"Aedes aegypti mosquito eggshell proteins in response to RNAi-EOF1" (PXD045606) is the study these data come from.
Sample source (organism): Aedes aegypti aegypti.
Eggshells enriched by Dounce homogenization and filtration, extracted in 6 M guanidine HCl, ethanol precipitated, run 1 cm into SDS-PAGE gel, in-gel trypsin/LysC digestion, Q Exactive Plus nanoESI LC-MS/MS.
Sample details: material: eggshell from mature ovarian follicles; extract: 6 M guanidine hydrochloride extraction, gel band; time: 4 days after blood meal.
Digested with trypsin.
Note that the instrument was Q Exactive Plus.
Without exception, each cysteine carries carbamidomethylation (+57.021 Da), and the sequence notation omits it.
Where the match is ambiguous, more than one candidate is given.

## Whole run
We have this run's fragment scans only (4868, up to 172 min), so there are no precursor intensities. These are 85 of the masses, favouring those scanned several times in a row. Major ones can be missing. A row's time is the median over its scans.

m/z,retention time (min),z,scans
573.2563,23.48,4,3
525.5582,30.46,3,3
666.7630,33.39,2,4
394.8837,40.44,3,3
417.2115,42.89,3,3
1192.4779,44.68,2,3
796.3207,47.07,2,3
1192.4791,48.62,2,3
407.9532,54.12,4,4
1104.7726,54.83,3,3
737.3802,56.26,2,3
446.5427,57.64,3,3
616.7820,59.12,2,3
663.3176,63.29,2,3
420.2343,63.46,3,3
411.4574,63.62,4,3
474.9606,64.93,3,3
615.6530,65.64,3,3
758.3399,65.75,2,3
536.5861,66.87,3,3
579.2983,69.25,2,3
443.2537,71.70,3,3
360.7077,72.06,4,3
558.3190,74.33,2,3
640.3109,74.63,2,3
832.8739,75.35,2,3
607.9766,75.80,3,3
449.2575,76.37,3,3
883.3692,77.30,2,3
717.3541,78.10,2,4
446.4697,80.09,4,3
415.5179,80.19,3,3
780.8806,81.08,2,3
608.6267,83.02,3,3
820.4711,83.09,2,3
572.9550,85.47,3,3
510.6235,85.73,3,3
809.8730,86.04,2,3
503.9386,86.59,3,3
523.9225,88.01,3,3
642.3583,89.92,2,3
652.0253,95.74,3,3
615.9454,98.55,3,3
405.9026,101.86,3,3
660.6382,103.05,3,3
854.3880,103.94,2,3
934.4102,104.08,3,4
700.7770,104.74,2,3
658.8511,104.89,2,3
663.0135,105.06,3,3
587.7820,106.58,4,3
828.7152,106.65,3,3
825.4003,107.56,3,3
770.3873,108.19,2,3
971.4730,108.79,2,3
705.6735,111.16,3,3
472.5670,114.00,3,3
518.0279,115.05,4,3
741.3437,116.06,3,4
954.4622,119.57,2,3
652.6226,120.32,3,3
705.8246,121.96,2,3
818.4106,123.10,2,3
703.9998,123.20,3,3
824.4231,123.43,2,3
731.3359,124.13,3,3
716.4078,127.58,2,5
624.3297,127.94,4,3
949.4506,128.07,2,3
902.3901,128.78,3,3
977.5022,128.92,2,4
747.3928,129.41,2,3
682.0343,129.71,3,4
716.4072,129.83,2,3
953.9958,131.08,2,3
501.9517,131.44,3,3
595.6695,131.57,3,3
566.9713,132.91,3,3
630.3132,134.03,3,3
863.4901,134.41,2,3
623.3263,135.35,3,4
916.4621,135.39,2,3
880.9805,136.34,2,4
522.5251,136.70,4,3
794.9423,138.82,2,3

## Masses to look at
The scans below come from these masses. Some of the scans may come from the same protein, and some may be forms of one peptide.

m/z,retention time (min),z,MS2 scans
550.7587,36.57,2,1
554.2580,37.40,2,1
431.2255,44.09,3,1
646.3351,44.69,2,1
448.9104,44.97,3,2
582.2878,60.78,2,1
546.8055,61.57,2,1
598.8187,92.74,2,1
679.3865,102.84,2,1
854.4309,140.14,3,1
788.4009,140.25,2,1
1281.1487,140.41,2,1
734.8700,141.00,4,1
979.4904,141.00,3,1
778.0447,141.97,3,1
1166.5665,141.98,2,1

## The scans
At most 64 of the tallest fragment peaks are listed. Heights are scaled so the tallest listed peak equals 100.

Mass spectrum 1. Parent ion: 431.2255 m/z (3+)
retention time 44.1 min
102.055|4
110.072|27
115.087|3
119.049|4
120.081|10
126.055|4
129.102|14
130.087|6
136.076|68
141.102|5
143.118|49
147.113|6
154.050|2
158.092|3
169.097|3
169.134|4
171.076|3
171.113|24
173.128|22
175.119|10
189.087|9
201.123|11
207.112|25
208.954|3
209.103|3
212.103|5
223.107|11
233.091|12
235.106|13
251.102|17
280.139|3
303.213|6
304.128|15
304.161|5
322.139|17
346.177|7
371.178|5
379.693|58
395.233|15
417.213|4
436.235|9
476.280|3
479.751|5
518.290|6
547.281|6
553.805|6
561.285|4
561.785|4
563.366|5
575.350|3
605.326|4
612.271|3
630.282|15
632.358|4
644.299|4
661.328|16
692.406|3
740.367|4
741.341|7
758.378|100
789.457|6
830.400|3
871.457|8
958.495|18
Best match: VAYSLPNDERK
Chance of being right: 0.99
Peaks accounted for: 102.055 E immonium; 129.102 y1-H2O; 130.087 y1-NH3; 136.076 Y immonium; 143.118 a2; 147.113 y1; 171.113 b2; 173.128 SL-CO internal; 201.123 SL internal; 207.112 AY-CO internal; 212.103 PN internal; 223.107 YS-CO internal; 233.091 YS-H2O internal; 235.106 AY internal; 251.102 YS internal; 303.213 y2; 304.128 AYS-H2O internal; 322.139 AYS internal; 371.178 y6-NH3++; 379.693 y6++; 436.235 y7++; 479.751 y8++; 547.281 y4; 561.285 y9++; 561.785 y9++ M+1; 612.271 PNDER internal; 644.299 y5-NH3; 661.328 y5; 740.367 y6-H2O; 758.378 y6; 871.457 y7; 958.495 y8

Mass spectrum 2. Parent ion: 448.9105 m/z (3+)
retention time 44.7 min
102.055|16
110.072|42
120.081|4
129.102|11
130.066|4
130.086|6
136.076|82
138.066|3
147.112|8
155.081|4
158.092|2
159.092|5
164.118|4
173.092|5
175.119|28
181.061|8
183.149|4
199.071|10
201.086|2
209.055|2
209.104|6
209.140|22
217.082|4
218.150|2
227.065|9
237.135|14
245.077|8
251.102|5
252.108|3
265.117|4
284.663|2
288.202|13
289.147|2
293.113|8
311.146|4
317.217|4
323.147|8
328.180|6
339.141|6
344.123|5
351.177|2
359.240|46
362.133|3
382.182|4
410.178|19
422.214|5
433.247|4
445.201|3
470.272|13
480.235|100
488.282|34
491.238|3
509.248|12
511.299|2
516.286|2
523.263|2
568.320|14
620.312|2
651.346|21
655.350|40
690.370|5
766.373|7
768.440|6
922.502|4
Best match: HVWGPLSGGHAVK
Chance of being right: 0.99
Peaks accounted for: 110.072 H immonium; 129.102 y1-H2O; 130.086 y1-NH3; 147.112 y1; 159.092 W immonium; 209.140 a2; 237.135 b2; 252.108 GGH internal; 284.663 y6++; 289.147 b5++; 317.217 y3; 323.147 GGHA internal; 328.180 y7++; 339.141 SGGH internal; 433.247 y9++; 480.235 b4; 511.299 y5; 568.320 y6; 655.350 y7; 690.370 b6; 768.440 y8; 922.502 y10

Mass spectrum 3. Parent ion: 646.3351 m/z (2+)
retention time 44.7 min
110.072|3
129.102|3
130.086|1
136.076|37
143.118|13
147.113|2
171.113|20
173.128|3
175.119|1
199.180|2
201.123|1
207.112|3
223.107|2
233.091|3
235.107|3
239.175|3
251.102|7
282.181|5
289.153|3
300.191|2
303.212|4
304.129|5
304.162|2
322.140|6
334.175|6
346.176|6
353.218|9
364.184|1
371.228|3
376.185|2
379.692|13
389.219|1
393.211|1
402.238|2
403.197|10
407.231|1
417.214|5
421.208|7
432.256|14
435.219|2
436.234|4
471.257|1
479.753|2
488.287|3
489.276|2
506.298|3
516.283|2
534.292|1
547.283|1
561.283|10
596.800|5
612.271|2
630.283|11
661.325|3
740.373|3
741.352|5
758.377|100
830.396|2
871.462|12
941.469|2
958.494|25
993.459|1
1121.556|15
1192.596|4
The same neutral mass as scan 1, at another charge. Recurring here: scan 1's y5, y6, y6++, y7, y7++, y8, y8++ and y9++.
Best match: VAYSLPNDERK
Chance of being right: 0.99
Peaks accounted for: 129.102 y1-H2O; 130.086 y1-NH3; 136.076 Y immonium; 143.118 a2; 147.113 y1; 171.113 b2; 173.128 SL-CO internal; 201.123 SL internal; 207.112 AY-CO internal; 223.107 YS-CO internal; 233.091 YS-H2O internal; 235.107 AY internal; 251.102 YS internal; 303.212 y2; 304.129 AYS-H2O internal; 322.140 AYS internal; 334.175 b3; 346.176 YSL-H2O internal; 364.184 YSL internal; 379.692 y6++; 393.211 a4; 403.197 b4-H2O; 421.208 b4; 432.256 y3; 436.234 y7++; 479.753 y8++; 506.298 a5; 516.283 b5-H2O; 534.292 b5; 547.283 y4; 561.283 y9++; 596.800 y10++; 612.271 PNDER internal; 661.325 y5; 740.373 y6-H2O; 741.352 y6-NH3; 758.377 y6; 871.462 y7; 941.469 y8-NH3; 958.494 y8; 1121.556 y9; 1192.596 y10

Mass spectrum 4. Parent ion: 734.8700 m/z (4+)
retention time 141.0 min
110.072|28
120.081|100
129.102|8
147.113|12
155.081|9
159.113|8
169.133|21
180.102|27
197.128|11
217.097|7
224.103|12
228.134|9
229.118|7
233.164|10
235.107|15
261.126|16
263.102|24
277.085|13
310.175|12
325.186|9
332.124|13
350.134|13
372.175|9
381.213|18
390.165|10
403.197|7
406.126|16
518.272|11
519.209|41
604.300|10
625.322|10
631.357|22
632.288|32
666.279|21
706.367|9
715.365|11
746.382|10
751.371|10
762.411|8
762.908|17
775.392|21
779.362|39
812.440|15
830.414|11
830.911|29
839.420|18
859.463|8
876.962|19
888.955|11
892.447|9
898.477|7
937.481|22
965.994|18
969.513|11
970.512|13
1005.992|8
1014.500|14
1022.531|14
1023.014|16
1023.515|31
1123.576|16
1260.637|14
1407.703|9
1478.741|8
Best match: IM(ox)EEIFINGPVQAAFHTYLDLHAYK
Chance of being right: 0.99
Peaks accounted for: 110.072 H immonium; 120.081 F immonium; 129.102 y1-H2O; 147.113 y1; 155.081 GP internal; 197.128 b2-CH4SO; 228.134 IN internal; 229.118 LD internal; 235.107 AY internal; 261.126 b2; 277.085 M(ox)E internal; 310.175 y2; 325.186 PVQ internal; 372.175 EEI internal; 381.213 y3; 390.165 b3; 406.126 M(ox)EE internal; 518.272 y4; 519.209 b4; 625.322 y16+++; 631.357 y5; 715.365 b6-CH4SO; 746.382 y6; 751.371 a6; 775.392 y13++; 779.362 b6; 830.414 y14-H2O++; 830.911 y14-NH3++; 839.420 y14++; 859.463 y7; 888.955 y15++; 892.447 b7; 937.481 y16++; 965.994 y17++; 1014.500 y18-NH3++; 1022.531 y8; 1023.014 y18++; 1023.515 y18++ M+1; 1123.576 y9; 1260.637 y10; 1407.703 y11; 1478.741 y12

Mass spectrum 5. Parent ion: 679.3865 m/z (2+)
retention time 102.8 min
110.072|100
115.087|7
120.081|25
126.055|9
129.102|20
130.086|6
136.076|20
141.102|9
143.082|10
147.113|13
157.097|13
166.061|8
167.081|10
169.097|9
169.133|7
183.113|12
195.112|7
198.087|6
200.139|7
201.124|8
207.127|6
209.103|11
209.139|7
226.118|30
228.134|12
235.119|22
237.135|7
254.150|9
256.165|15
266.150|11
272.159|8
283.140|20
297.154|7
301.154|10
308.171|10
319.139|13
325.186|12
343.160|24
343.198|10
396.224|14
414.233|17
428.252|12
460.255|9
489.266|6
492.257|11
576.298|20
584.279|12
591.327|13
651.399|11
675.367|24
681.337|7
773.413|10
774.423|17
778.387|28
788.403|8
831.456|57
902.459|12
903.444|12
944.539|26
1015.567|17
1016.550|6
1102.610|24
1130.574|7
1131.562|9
Best match: AAISALGVVSNEVK
Chance of being right: 0.99
Peaks accounted for: 115.087 a2; 129.102 y1-H2O; 130.086 y1-NH3; 143.082 b2; 147.113 y1; 254.150 AIS-H2O internal; 256.165 b3; 272.159 AIS internal; 325.186 b4-H2O; 343.160 NEV internal; 343.198 b4; 396.224 b5-H2O; 414.233 b5; 489.266 y4; 576.298 y5; 675.367 y6; 831.456 y8; 944.539 y9; 1102.610 y11

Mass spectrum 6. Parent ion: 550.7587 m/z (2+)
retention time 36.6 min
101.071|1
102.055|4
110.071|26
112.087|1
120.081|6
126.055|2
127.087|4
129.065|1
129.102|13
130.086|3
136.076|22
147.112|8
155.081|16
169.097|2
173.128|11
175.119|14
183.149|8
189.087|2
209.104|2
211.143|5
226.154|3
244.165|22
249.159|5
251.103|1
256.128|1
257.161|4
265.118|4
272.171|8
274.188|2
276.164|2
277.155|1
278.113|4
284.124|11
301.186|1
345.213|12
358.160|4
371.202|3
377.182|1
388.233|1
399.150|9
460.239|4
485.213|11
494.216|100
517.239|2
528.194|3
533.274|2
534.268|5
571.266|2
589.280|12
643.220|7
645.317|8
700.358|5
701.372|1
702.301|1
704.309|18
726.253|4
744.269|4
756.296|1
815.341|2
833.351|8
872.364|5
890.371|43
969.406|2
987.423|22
Best match: IPGEDEDTPK
Chance of being right: 0.99
Peaks accounted for: 102.055 E immonium; 127.087 PG-CO internal; 129.102 y1-H2O; 130.086 y1-NH3; 147.112 y1; 155.081 PG internal; 183.149 a2; 211.143 b2; 226.154 y2-H2O; 244.165 y2; 284.124 PGE internal; 345.213 y3; 399.150 PGED internal; 460.239 y4; 485.213 y9-H2O++; 494.216 y9++; 528.194 PGEDE internal; 571.266 y5-H2O; 589.280 y5; 643.220 PGEDED internal; 704.309 y6; 756.296 b7; 815.341 y7-H2O; 833.351 y7; 872.364 y8-H2O; 890.371 y8; 969.406 y9-H2O; 987.423 y9

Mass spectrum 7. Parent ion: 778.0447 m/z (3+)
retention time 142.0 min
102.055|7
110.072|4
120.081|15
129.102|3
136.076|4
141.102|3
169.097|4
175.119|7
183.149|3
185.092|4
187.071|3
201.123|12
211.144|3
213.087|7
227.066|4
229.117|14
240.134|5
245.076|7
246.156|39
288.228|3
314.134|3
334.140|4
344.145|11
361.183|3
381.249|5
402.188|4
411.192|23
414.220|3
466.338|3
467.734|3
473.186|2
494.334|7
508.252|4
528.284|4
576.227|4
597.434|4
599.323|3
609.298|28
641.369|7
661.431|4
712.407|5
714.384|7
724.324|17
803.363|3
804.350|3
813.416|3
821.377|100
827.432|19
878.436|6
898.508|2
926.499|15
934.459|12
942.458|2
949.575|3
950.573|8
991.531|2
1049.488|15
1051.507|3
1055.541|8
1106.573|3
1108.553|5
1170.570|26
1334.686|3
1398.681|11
Best match: LPLGIM(ox)ADVEDLDLPDTFDAR
Chance of being right: 0.90
Peaks accounted for: 102.055 E immonium; 120.081 F immonium; 175.119 y1; 183.149 a2; 185.092 PD-CO internal; 187.071 AD internal; 201.123 VE-CO internal; 211.144 b2; 213.087 PD internal; 227.066 ED-H2O internal; 229.117 VE internal; 245.076 ED internal; 246.156 y2; 314.134 PDT internal; 334.140 FDA internal; 344.145 DVE internal; 361.183 y3; 381.249 b4; 402.188 y7-H2O++; 411.192 y7++; 466.338 a5; 467.734 y8++; 473.186 EDLD internal; 494.334 b5; 508.252 y4; 528.284 PLGIM(ox) internal; 576.227 PDTFD internal; 599.323 PLGIM(ox)A internal; 609.298 y5; 641.369 b6; 712.407 b7; 724.324 y6; 803.363 y7-H2O; 804.350 y7-NH3; 821.377 y7; 827.432 b8; 898.508 a9; 926.499 b9; 934.459 y8; 1049.488 y9; 1055.541 b10; 1106.573 b11-CH4SO; 1170.570 b11; 1334.686 b13-CH4SO; 1398.681 b13

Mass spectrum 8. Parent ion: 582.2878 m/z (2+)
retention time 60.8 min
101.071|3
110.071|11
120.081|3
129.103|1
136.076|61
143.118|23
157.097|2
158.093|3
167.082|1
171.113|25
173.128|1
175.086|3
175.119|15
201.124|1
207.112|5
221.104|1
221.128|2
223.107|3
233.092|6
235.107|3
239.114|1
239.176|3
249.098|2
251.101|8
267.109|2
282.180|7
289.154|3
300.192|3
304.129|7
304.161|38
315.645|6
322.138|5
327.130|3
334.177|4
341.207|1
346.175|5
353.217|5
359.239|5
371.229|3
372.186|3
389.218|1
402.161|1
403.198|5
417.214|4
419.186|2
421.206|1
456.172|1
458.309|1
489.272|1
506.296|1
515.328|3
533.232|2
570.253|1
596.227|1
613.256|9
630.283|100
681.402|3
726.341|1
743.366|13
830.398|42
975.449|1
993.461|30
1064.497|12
Relative to scan 1, this peptide measures about 128.09 Da lighter. Shared peaks include scan 1's b2. Moved by the same mass, divided by the ion's charge: that scan's y2 to 175.119 (y1 here), y4 to 419.186 (y3 here), y5 to 533.232 (y4 here), y6 to 630.283 (y5 here), y6++ to 315.645 (y5++ here).
Best match: VAYSLPNDER
Chance of being right: 0.99
Peaks accounted for: 136.076 Y immonium; 143.118 a2; 158.093 y1-NH3; 171.113 b2; 173.128 SL-CO internal; 175.119 y1; 201.124 SL internal; 207.112 AY-CO internal; 223.107 YS-CO internal; 233.092 YS-H2O internal; 235.107 AY internal; 251.101 YS internal; 304.129 AYS-H2O internal; 304.161 y2; 315.645 y5++; 322.138 AYS internal; 327.130 PND internal; 334.177 b3; 372.186 y6++; 402.161 y3-NH3; 403.198 b4-H2O; 419.186 y3; 421.206 b4; 456.172 PNDE internal; 533.232 y4; 613.256 y5-NH3; 630.283 y5; 726.341 y6-NH3; 743.366 y6; 830.398 y7; 975.449 y8-H2O; 993.461 y8; 1064.497 y9

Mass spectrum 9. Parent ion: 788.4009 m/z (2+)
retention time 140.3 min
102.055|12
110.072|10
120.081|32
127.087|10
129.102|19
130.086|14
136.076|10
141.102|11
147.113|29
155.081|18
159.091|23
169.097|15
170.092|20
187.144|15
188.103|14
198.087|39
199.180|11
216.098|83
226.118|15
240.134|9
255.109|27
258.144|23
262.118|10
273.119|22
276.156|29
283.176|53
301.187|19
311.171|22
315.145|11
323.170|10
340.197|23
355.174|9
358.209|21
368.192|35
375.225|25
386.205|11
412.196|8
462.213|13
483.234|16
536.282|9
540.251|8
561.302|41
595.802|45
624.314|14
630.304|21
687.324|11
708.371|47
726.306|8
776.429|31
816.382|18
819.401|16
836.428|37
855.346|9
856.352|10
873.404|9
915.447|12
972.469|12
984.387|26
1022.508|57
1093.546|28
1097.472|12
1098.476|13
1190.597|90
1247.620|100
Best match: GGTLGPAWQFWVEK
Chance of being right: 0.99
Peaks accounted for: 102.055 E immonium; 120.081 F immonium; 127.087 GP-CO internal; 129.102 y1-H2O; 130.086 y1-NH3; 141.102 PA-CO internal; 147.113 y1; 155.081 GP internal; 159.091 W immonium; 169.097 PA internal; 188.103 a3; 198.087 b3-H2O; 216.098 b3; 226.118 GPA internal; 258.144 y2-H2O; 276.156 y2; 311.171 b4-H2O; 315.145 WQ internal; 355.174 PAW internal; 358.209 a5; 368.192 b5-H2O; 375.225 y3; 386.205 b5; 412.196 GPAW internal; 462.213 WQF internal; 483.234 PAWQ internal; 536.282 b7-H2O; 561.302 y4; 595.802 y9++; 624.314 y10++; 630.304 PAWQF internal; 708.371 y5; 816.382 PAWQFW internal; 819.401 y6-NH3; 836.428 y6; 1022.508 y7; 1093.546 y8; 1190.597 y9; 1247.620 y10

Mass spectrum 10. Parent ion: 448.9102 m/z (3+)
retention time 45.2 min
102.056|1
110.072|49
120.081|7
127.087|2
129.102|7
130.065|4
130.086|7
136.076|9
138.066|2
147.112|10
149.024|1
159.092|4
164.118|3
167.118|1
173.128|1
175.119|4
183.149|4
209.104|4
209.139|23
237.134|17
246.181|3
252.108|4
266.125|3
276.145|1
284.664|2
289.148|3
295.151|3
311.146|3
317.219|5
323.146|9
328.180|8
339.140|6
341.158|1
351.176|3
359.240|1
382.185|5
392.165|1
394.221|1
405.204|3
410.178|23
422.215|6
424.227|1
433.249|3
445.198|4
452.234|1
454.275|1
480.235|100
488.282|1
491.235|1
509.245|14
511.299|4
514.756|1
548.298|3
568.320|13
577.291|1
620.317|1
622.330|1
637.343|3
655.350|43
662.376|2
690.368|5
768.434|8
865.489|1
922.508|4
Same precursor as scan 2. Shared peaks include that scan's y5, y6, y6++, y7, y7++, y8, y9++ and y10.
Best match: HVWGPLSGGHAVK
Chance of being right: 0.99
Peaks accounted for: 110.072 H immonium; 129.102 y1-H2O; 130.086 y1-NH3; 147.112 y1; 159.092 W immonium; 209.104 HA internal; 209.139 a2; 237.134 b2; 246.181 y2; 252.108 GGH internal; 266.125 GHA internal; 284.664 y6++; 289.148 b5++; 317.219 y3; 323.146 GGHA internal; 328.180 y7++; 339.140 SGGH internal; 341.158 WGP internal; 405.204 b3-H2O; 433.249 y9++; 454.275 y4; 480.235 b4; 511.299 y5; 514.756 b10++; 568.320 y6; 577.291 b5; 637.343 y7-H2O; 655.350 y7; 662.376 a6; 690.368 b6; 768.434 y8; 865.489 y9; 922.508 y10

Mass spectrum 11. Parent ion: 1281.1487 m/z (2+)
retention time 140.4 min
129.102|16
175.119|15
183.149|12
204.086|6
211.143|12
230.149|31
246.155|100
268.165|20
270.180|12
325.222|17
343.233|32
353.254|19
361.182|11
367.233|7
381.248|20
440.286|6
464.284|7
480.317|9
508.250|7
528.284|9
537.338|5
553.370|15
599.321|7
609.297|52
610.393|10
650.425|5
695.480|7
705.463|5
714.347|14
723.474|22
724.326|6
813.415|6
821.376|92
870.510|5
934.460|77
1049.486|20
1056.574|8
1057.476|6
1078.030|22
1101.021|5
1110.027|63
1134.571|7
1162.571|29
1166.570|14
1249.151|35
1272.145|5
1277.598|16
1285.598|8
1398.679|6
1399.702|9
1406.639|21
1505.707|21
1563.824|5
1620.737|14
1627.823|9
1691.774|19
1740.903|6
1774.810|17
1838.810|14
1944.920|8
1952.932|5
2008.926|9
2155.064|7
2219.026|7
Relative to scan 7, the neutral mass is about 229.17 Da heavier. Shared peaks include scan 7's y2, y3, y4, y5, y6, y7, y8 and y9. Shifted by that mass: scan 7's b13 to 1627.823 (b15 here).
Best match: TKLPLGIM(ox)ADVEDLDLPDTFDAR
Chance of being right: 0.99
Peaks accounted for: 175.119 y1; 183.149 LP-CO internal; 211.143 LP internal; 230.149 b2; 246.155 y2; 268.165 PLG internal; 325.222 b3-H2O; 343.233 b3; 361.182 y3; 381.248 LPLG internal; 440.286 b4; 508.250 y4; 528.284 PLGIM(ox) internal; 553.370 b5; 599.321 PLGIM(ox)A internal; 609.297 y5; 610.393 b6; 695.480 a7; 705.463 b7-H2O; 723.474 b7; 724.326 y6; 821.376 y7; 870.510 b8; 934.460 y8; 1049.486 y9; 1056.574 b10; 1078.030 y20-CH4SO++; 1101.021 y20-H2O++; 1110.027 y20++; 1134.571 y21-CH4SO++; 1162.571 y10; 1166.570 y21++; 1272.145 p-H2O++; 1277.598 y11; 1399.702 b13; 1406.639 y12; 1505.707 y13; 1563.824 b15-CH4SO; 1620.737 y14; 1627.823 b15; 1691.774 y15; 1740.903 b16; 1774.810 y16-CH4SO; 1838.810 y16; 1944.920 y18-CH4SO; 2008.926 y18

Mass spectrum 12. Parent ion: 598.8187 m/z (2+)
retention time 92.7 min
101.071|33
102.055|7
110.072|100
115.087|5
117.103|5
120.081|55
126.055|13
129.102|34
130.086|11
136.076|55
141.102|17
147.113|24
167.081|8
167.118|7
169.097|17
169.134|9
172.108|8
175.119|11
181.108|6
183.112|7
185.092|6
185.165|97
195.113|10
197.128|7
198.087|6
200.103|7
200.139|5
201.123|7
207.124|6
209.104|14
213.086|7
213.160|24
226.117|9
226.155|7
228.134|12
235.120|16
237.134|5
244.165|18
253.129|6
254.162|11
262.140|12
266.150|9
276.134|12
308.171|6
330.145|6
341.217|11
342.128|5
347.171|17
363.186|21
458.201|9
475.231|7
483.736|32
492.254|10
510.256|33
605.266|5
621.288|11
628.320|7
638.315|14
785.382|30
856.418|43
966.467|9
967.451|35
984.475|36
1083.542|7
Best match: LVEVFRM(ox)MR
Chance of being right: 0.50
Other candidates: LVEVFRMM(ox)R, probability 0.40
These differ only in where the modification sits.
Peaks accounted for (best match): 102.055 E immonium; 120.081 F immonium; 175.119 y1; 185.165 a2; 213.160 b2; 483.736 y7-H2O++; 966.467 y7-H2O; 967.451 y7-NH3; 984.475 y7; 1083.542 y8

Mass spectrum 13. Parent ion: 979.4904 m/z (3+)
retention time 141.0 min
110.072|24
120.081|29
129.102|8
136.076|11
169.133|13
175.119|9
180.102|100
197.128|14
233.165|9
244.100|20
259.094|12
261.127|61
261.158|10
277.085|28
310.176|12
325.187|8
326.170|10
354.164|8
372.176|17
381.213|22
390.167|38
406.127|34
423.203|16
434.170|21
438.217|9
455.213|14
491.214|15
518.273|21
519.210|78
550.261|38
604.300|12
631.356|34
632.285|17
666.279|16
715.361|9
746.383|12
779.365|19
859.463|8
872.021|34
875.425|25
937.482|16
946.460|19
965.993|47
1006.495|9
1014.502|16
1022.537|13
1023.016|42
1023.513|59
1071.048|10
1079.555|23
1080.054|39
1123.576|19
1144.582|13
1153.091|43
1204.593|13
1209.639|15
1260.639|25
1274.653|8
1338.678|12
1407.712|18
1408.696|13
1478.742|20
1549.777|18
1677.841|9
The same neutral mass as scan 4, in a different charge state and at about the same time. The peaks in common include scan 4's y8, y9, y10, y11, y12, y16++, y17++ and y18++.
Best match: IM(ox)EEIFINGPVQAAFHTYLDLHAYK
Chance of being right: 0.99
Peaks accounted for: 110.072 H immonium; 120.081 F immonium; 129.102 y1-H2O; 136.076 Y immonium; 197.128 b2-CH4SO; 233.165 IF-CO internal; 259.094 EE internal; 261.127 b2; 261.158 IF internal; 277.085 M(ox)E internal; 310.176 y2; 325.187 PVQ internal; 326.170 b3-CH4SO; 354.164 EEI-H2O internal; 372.176 EEI internal; 381.213 y3; 390.167 b3; 406.127 M(ox)EE internal; 455.213 b4-CH4SO; 491.214 a4; 518.273 y4; 519.210 b4; 631.356 y5; 715.361 b6-CH4SO; 746.383 y6; 779.365 b6; 859.463 y7; 937.482 y16++; 965.993 y17++; 1006.495 b8; 1014.502 y18-NH3++; 1022.537 y8; 1023.016 y18++; 1023.513 y18++ M+1; 1071.048 y19-NH3++; 1079.555 y19++; 1080.054 y19++ M+1; 1123.576 y9; 1144.582 y20-NH3++; 1153.091 y20++; 1209.639 y21++; 1260.639 y10; 1338.678 y23++; 1407.712 y11; 1478.742 y12; 1549.777 y13; 1677.841 y14

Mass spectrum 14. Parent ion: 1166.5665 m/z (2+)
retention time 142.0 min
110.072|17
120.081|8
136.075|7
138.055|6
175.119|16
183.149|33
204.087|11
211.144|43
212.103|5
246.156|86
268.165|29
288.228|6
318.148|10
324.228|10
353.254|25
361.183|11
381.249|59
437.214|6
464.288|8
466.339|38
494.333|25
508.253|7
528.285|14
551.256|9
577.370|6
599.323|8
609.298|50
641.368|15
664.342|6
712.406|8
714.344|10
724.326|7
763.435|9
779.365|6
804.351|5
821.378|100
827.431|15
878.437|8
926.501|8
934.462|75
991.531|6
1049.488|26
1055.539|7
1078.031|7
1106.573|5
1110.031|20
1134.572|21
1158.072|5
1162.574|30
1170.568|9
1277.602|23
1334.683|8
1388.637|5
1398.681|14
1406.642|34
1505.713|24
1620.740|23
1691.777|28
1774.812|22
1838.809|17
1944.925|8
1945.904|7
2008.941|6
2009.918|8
Same neutral mass as scan 7, in a different charge state and at about the same time. The peaks in common include that scan's y2, y3, y4, y5, y6, y7, y8 and y9.
Best match: LPLGIM(ox)ADVEDLDLPDTFDAR
Chance of being right: 0.99
Peaks accounted for: 120.081 F immonium; 175.119 y1; 183.149 a2; 211.144 b2; 246.156 y2; 268.165 PLG internal; 318.148 GIM(ox) internal; 324.228 b3; 353.254 a4; 361.183 y3; 381.249 b4; 466.339 a5; 494.333 b5; 508.253 y4; 528.285 PLGIM(ox) internal; 577.370 b6-CH4SO; 599.323 PLGIM(ox)A internal; 609.298 y5; 641.368 b6; 712.406 b7; 724.326 y6; 763.435 b8-CH4SO; 804.351 y7-NH3; 821.378 y7; 827.431 b8; 926.501 b9; 934.462 y8; 1049.488 y9; 1055.539 b10; 1078.031 y20-CH4SO++; 1106.573 b11-CH4SO; 1110.031 y20++; 1134.572 p-CH4SO++; 1162.574 y10; 1170.568 b11; 1277.602 y11; 1334.683 b13-CH4SO; 1388.637 y12-H2O; 1398.681 b13; 1406.642 y12; 1505.713 y13; 1620.740 y14; 1691.777 y15; 1774.812 y16-CH4SO; 1838.809 y16; 1944.925 y18-CH4SO

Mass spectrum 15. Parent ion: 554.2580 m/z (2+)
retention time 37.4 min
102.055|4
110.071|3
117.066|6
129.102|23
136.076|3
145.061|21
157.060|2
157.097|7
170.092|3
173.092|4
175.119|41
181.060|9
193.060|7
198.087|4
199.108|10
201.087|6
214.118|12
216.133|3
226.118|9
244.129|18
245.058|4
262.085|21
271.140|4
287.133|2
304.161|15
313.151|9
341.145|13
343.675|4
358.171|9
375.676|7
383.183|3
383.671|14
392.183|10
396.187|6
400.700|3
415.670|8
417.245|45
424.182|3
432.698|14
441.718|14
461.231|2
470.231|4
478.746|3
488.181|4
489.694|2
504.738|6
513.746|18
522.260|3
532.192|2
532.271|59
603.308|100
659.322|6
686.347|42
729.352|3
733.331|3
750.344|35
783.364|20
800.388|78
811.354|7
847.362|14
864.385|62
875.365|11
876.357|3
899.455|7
Best match: SGVNM(ox)ADLER
Chance of being right: 0.99
Peaks accounted for: 102.055 E immonium; 117.066 a2; 129.102 GV-CO internal; 145.061 b2; 157.097 GV internal; 175.119 y1; 214.118 VN internal; 216.133 a3; 226.118 b3-H2O; 244.129 b3; 262.085 NM(ox) internal; 271.140 GVN internal; 287.133 y2-NH3; 304.161 y2; 341.145 b4-NH3; 343.675 y6-CH4SO++; 358.171 b4; 375.676 y6++; 400.700 y7-CH4SO++; 417.245 y3; 424.182 y7-NH3++; 432.698 y7++; 488.181 b5-NH3; 522.260 p-CH4SO++; 532.271 y4; 603.308 y5; 686.347 y6-CH4SO; 750.344 y6; 800.388 y7-CH4SO; 847.362 y7-NH3; 864.385 y7; 899.455 y8-CH4SO

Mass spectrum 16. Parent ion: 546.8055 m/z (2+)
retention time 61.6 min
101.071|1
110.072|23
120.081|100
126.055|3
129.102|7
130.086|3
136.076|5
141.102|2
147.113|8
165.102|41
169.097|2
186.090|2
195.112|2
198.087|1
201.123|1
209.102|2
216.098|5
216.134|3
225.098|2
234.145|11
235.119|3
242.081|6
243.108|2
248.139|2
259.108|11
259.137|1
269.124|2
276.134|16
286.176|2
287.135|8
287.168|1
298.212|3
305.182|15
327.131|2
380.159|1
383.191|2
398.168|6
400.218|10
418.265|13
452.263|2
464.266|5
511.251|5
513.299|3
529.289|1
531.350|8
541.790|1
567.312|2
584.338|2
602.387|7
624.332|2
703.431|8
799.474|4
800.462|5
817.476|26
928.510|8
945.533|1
Best match: FQNTALLASK
Chance of being right: 0.99
Peaks accounted for: 101.071 Q immonium; 120.081 F immonium; 129.102 y1-H2O; 130.086 y1-NH3; 147.113 y1; 198.087 NT-H2O internal; 216.098 NT internal; 216.134 y2-H2O; 234.145 y2; 243.108 QN internal; 248.139 a2; 259.108 b2-NH3; 269.124 NTA-H2O internal; 276.134 b2; 286.176 TAL internal; 287.135 NTA internal; 287.168 y3-H2O; 298.212 ALL internal; 305.182 y3; 400.218 NTAL internal; 418.265 y4; 464.266 y9-H2O++; 531.350 y5; 602.387 y6; 703.431 y7; 799.474 y8-H2O; 817.476 y8; 928.510 y9-NH3; 945.533 y9

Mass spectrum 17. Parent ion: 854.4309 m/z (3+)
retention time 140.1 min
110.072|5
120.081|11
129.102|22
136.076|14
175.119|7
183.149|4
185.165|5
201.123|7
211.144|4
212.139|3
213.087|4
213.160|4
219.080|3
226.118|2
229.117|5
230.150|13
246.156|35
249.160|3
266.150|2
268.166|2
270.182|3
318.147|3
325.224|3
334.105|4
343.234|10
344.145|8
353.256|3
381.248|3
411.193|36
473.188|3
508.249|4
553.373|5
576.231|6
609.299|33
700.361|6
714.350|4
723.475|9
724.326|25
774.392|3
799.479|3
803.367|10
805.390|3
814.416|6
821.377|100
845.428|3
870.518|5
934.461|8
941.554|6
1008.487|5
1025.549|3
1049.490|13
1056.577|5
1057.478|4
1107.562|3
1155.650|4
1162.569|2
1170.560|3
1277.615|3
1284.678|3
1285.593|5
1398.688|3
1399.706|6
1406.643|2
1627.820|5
The same neutral mass as scan 11, in a different charge state and at about the same time. The peaks in common include that scan's y4, y5, y6, y7, y8, y9, y10 and y12.
Best match: TKLPLGIM(ox)ADVEDLDLPDTFDAR
Chance of being right: 0.99
Peaks accounted for: 120.081 F immonium; 175.119 y1; 183.149 LP-CO internal; 201.123 VE-CO internal; 211.144 LP internal; 212.139 b2-H2O; 213.087 PD internal; 219.080 M(ox)A internal; 229.117 VE internal; 230.150 b2; 246.156 y2; 268.166 PLG internal; 318.147 GIM(ox) internal; 325.224 b3-H2O; 334.105 M(ox)AD internal; 343.234 b3; 344.145 DVE internal; 381.248 LPLG internal; 411.193 y7++; 473.188 EDLD internal; 508.249 y4; 553.373 b5; 576.231 PDTFD internal; 609.299 y5; 700.361 b13++; 723.475 b7; 724.326 y6; 803.367 y7-H2O; 814.416 b15++; 821.377 y7; 870.518 b8; 934.461 y8; 941.554 b9; 1049.490 y9; 1056.577 b10; 1155.650 b11; 1162.569 y10; 1284.678 b12; 1399.706 b13; 1406.643 y12; 1627.820 b15

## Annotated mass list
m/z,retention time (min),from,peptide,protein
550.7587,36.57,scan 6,IPGEDEDTPK,AAEL007585-PA (Q171M0)
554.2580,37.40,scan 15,SGVNM(ox)ADLER,AAEL007585-PA (Q171M0)
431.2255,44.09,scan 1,VAYSLPNDERK,AAEL007585-PA (Q171M0)
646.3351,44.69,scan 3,VAYSLPNDERK,AAEL007585-PA (Q171M0)
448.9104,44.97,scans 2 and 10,HVWGPLSGGHAVK,AAEL007585-PA (Q171M0)
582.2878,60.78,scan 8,VAYSLPNDER,AAEL007585-PA (Q171M0)
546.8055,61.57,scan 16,FQNTALLASK,AAEL007585-PA (Q171M0)
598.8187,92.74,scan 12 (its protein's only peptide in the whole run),LVEVFRM(ox)MR (site uncertain),DNA-directed RNA polymerase subunit beta (A0A1S4G579) (rests on one peptide)
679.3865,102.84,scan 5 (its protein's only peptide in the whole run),AAISALGVVSNEVK,AAEL012427-PA (Q16M47) (rests on one peptide)
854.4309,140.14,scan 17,TKLPLGIM(ox)ADVEDLDLPDTFDAR,AAEL007585-PA (Q171M0)
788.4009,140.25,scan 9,GGTLGPAWQFWVEK,AAEL007585-PA (Q171M0)
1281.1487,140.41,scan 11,TKLPLGIM(ox)ADVEDLDLPDTFDAR,AAEL007585-PA (Q171M0)
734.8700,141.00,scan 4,IM(ox)EEIFINGPVQAAFHTYLDLHAYK,AAEL007585-PA (Q171M0)
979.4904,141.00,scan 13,IM(ox)EEIFINGPVQAAFHTYLDLHAYK,AAEL007585-PA (Q171M0)
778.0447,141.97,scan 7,LPLGIM(ox)ADVEDLDLPDTFDAR,AAEL007585-PA (Q171M0)
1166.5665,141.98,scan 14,LPLGIM(ox)ADVEDLDLPDTFDAR,AAEL007585-PA (Q171M0)

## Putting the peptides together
- Scans 1, 2, 3, 4, 6, 7, 8, 9, 10, 11, 13, 14, 15, 16 and 17: 10 peptides of AAEL007585-PA (AaeL_AAEL007585, Q171M0). These scans cover residues 69-78, 100-132, 196-209, 233-242, 265-300 and 306-318 of its 386 residues.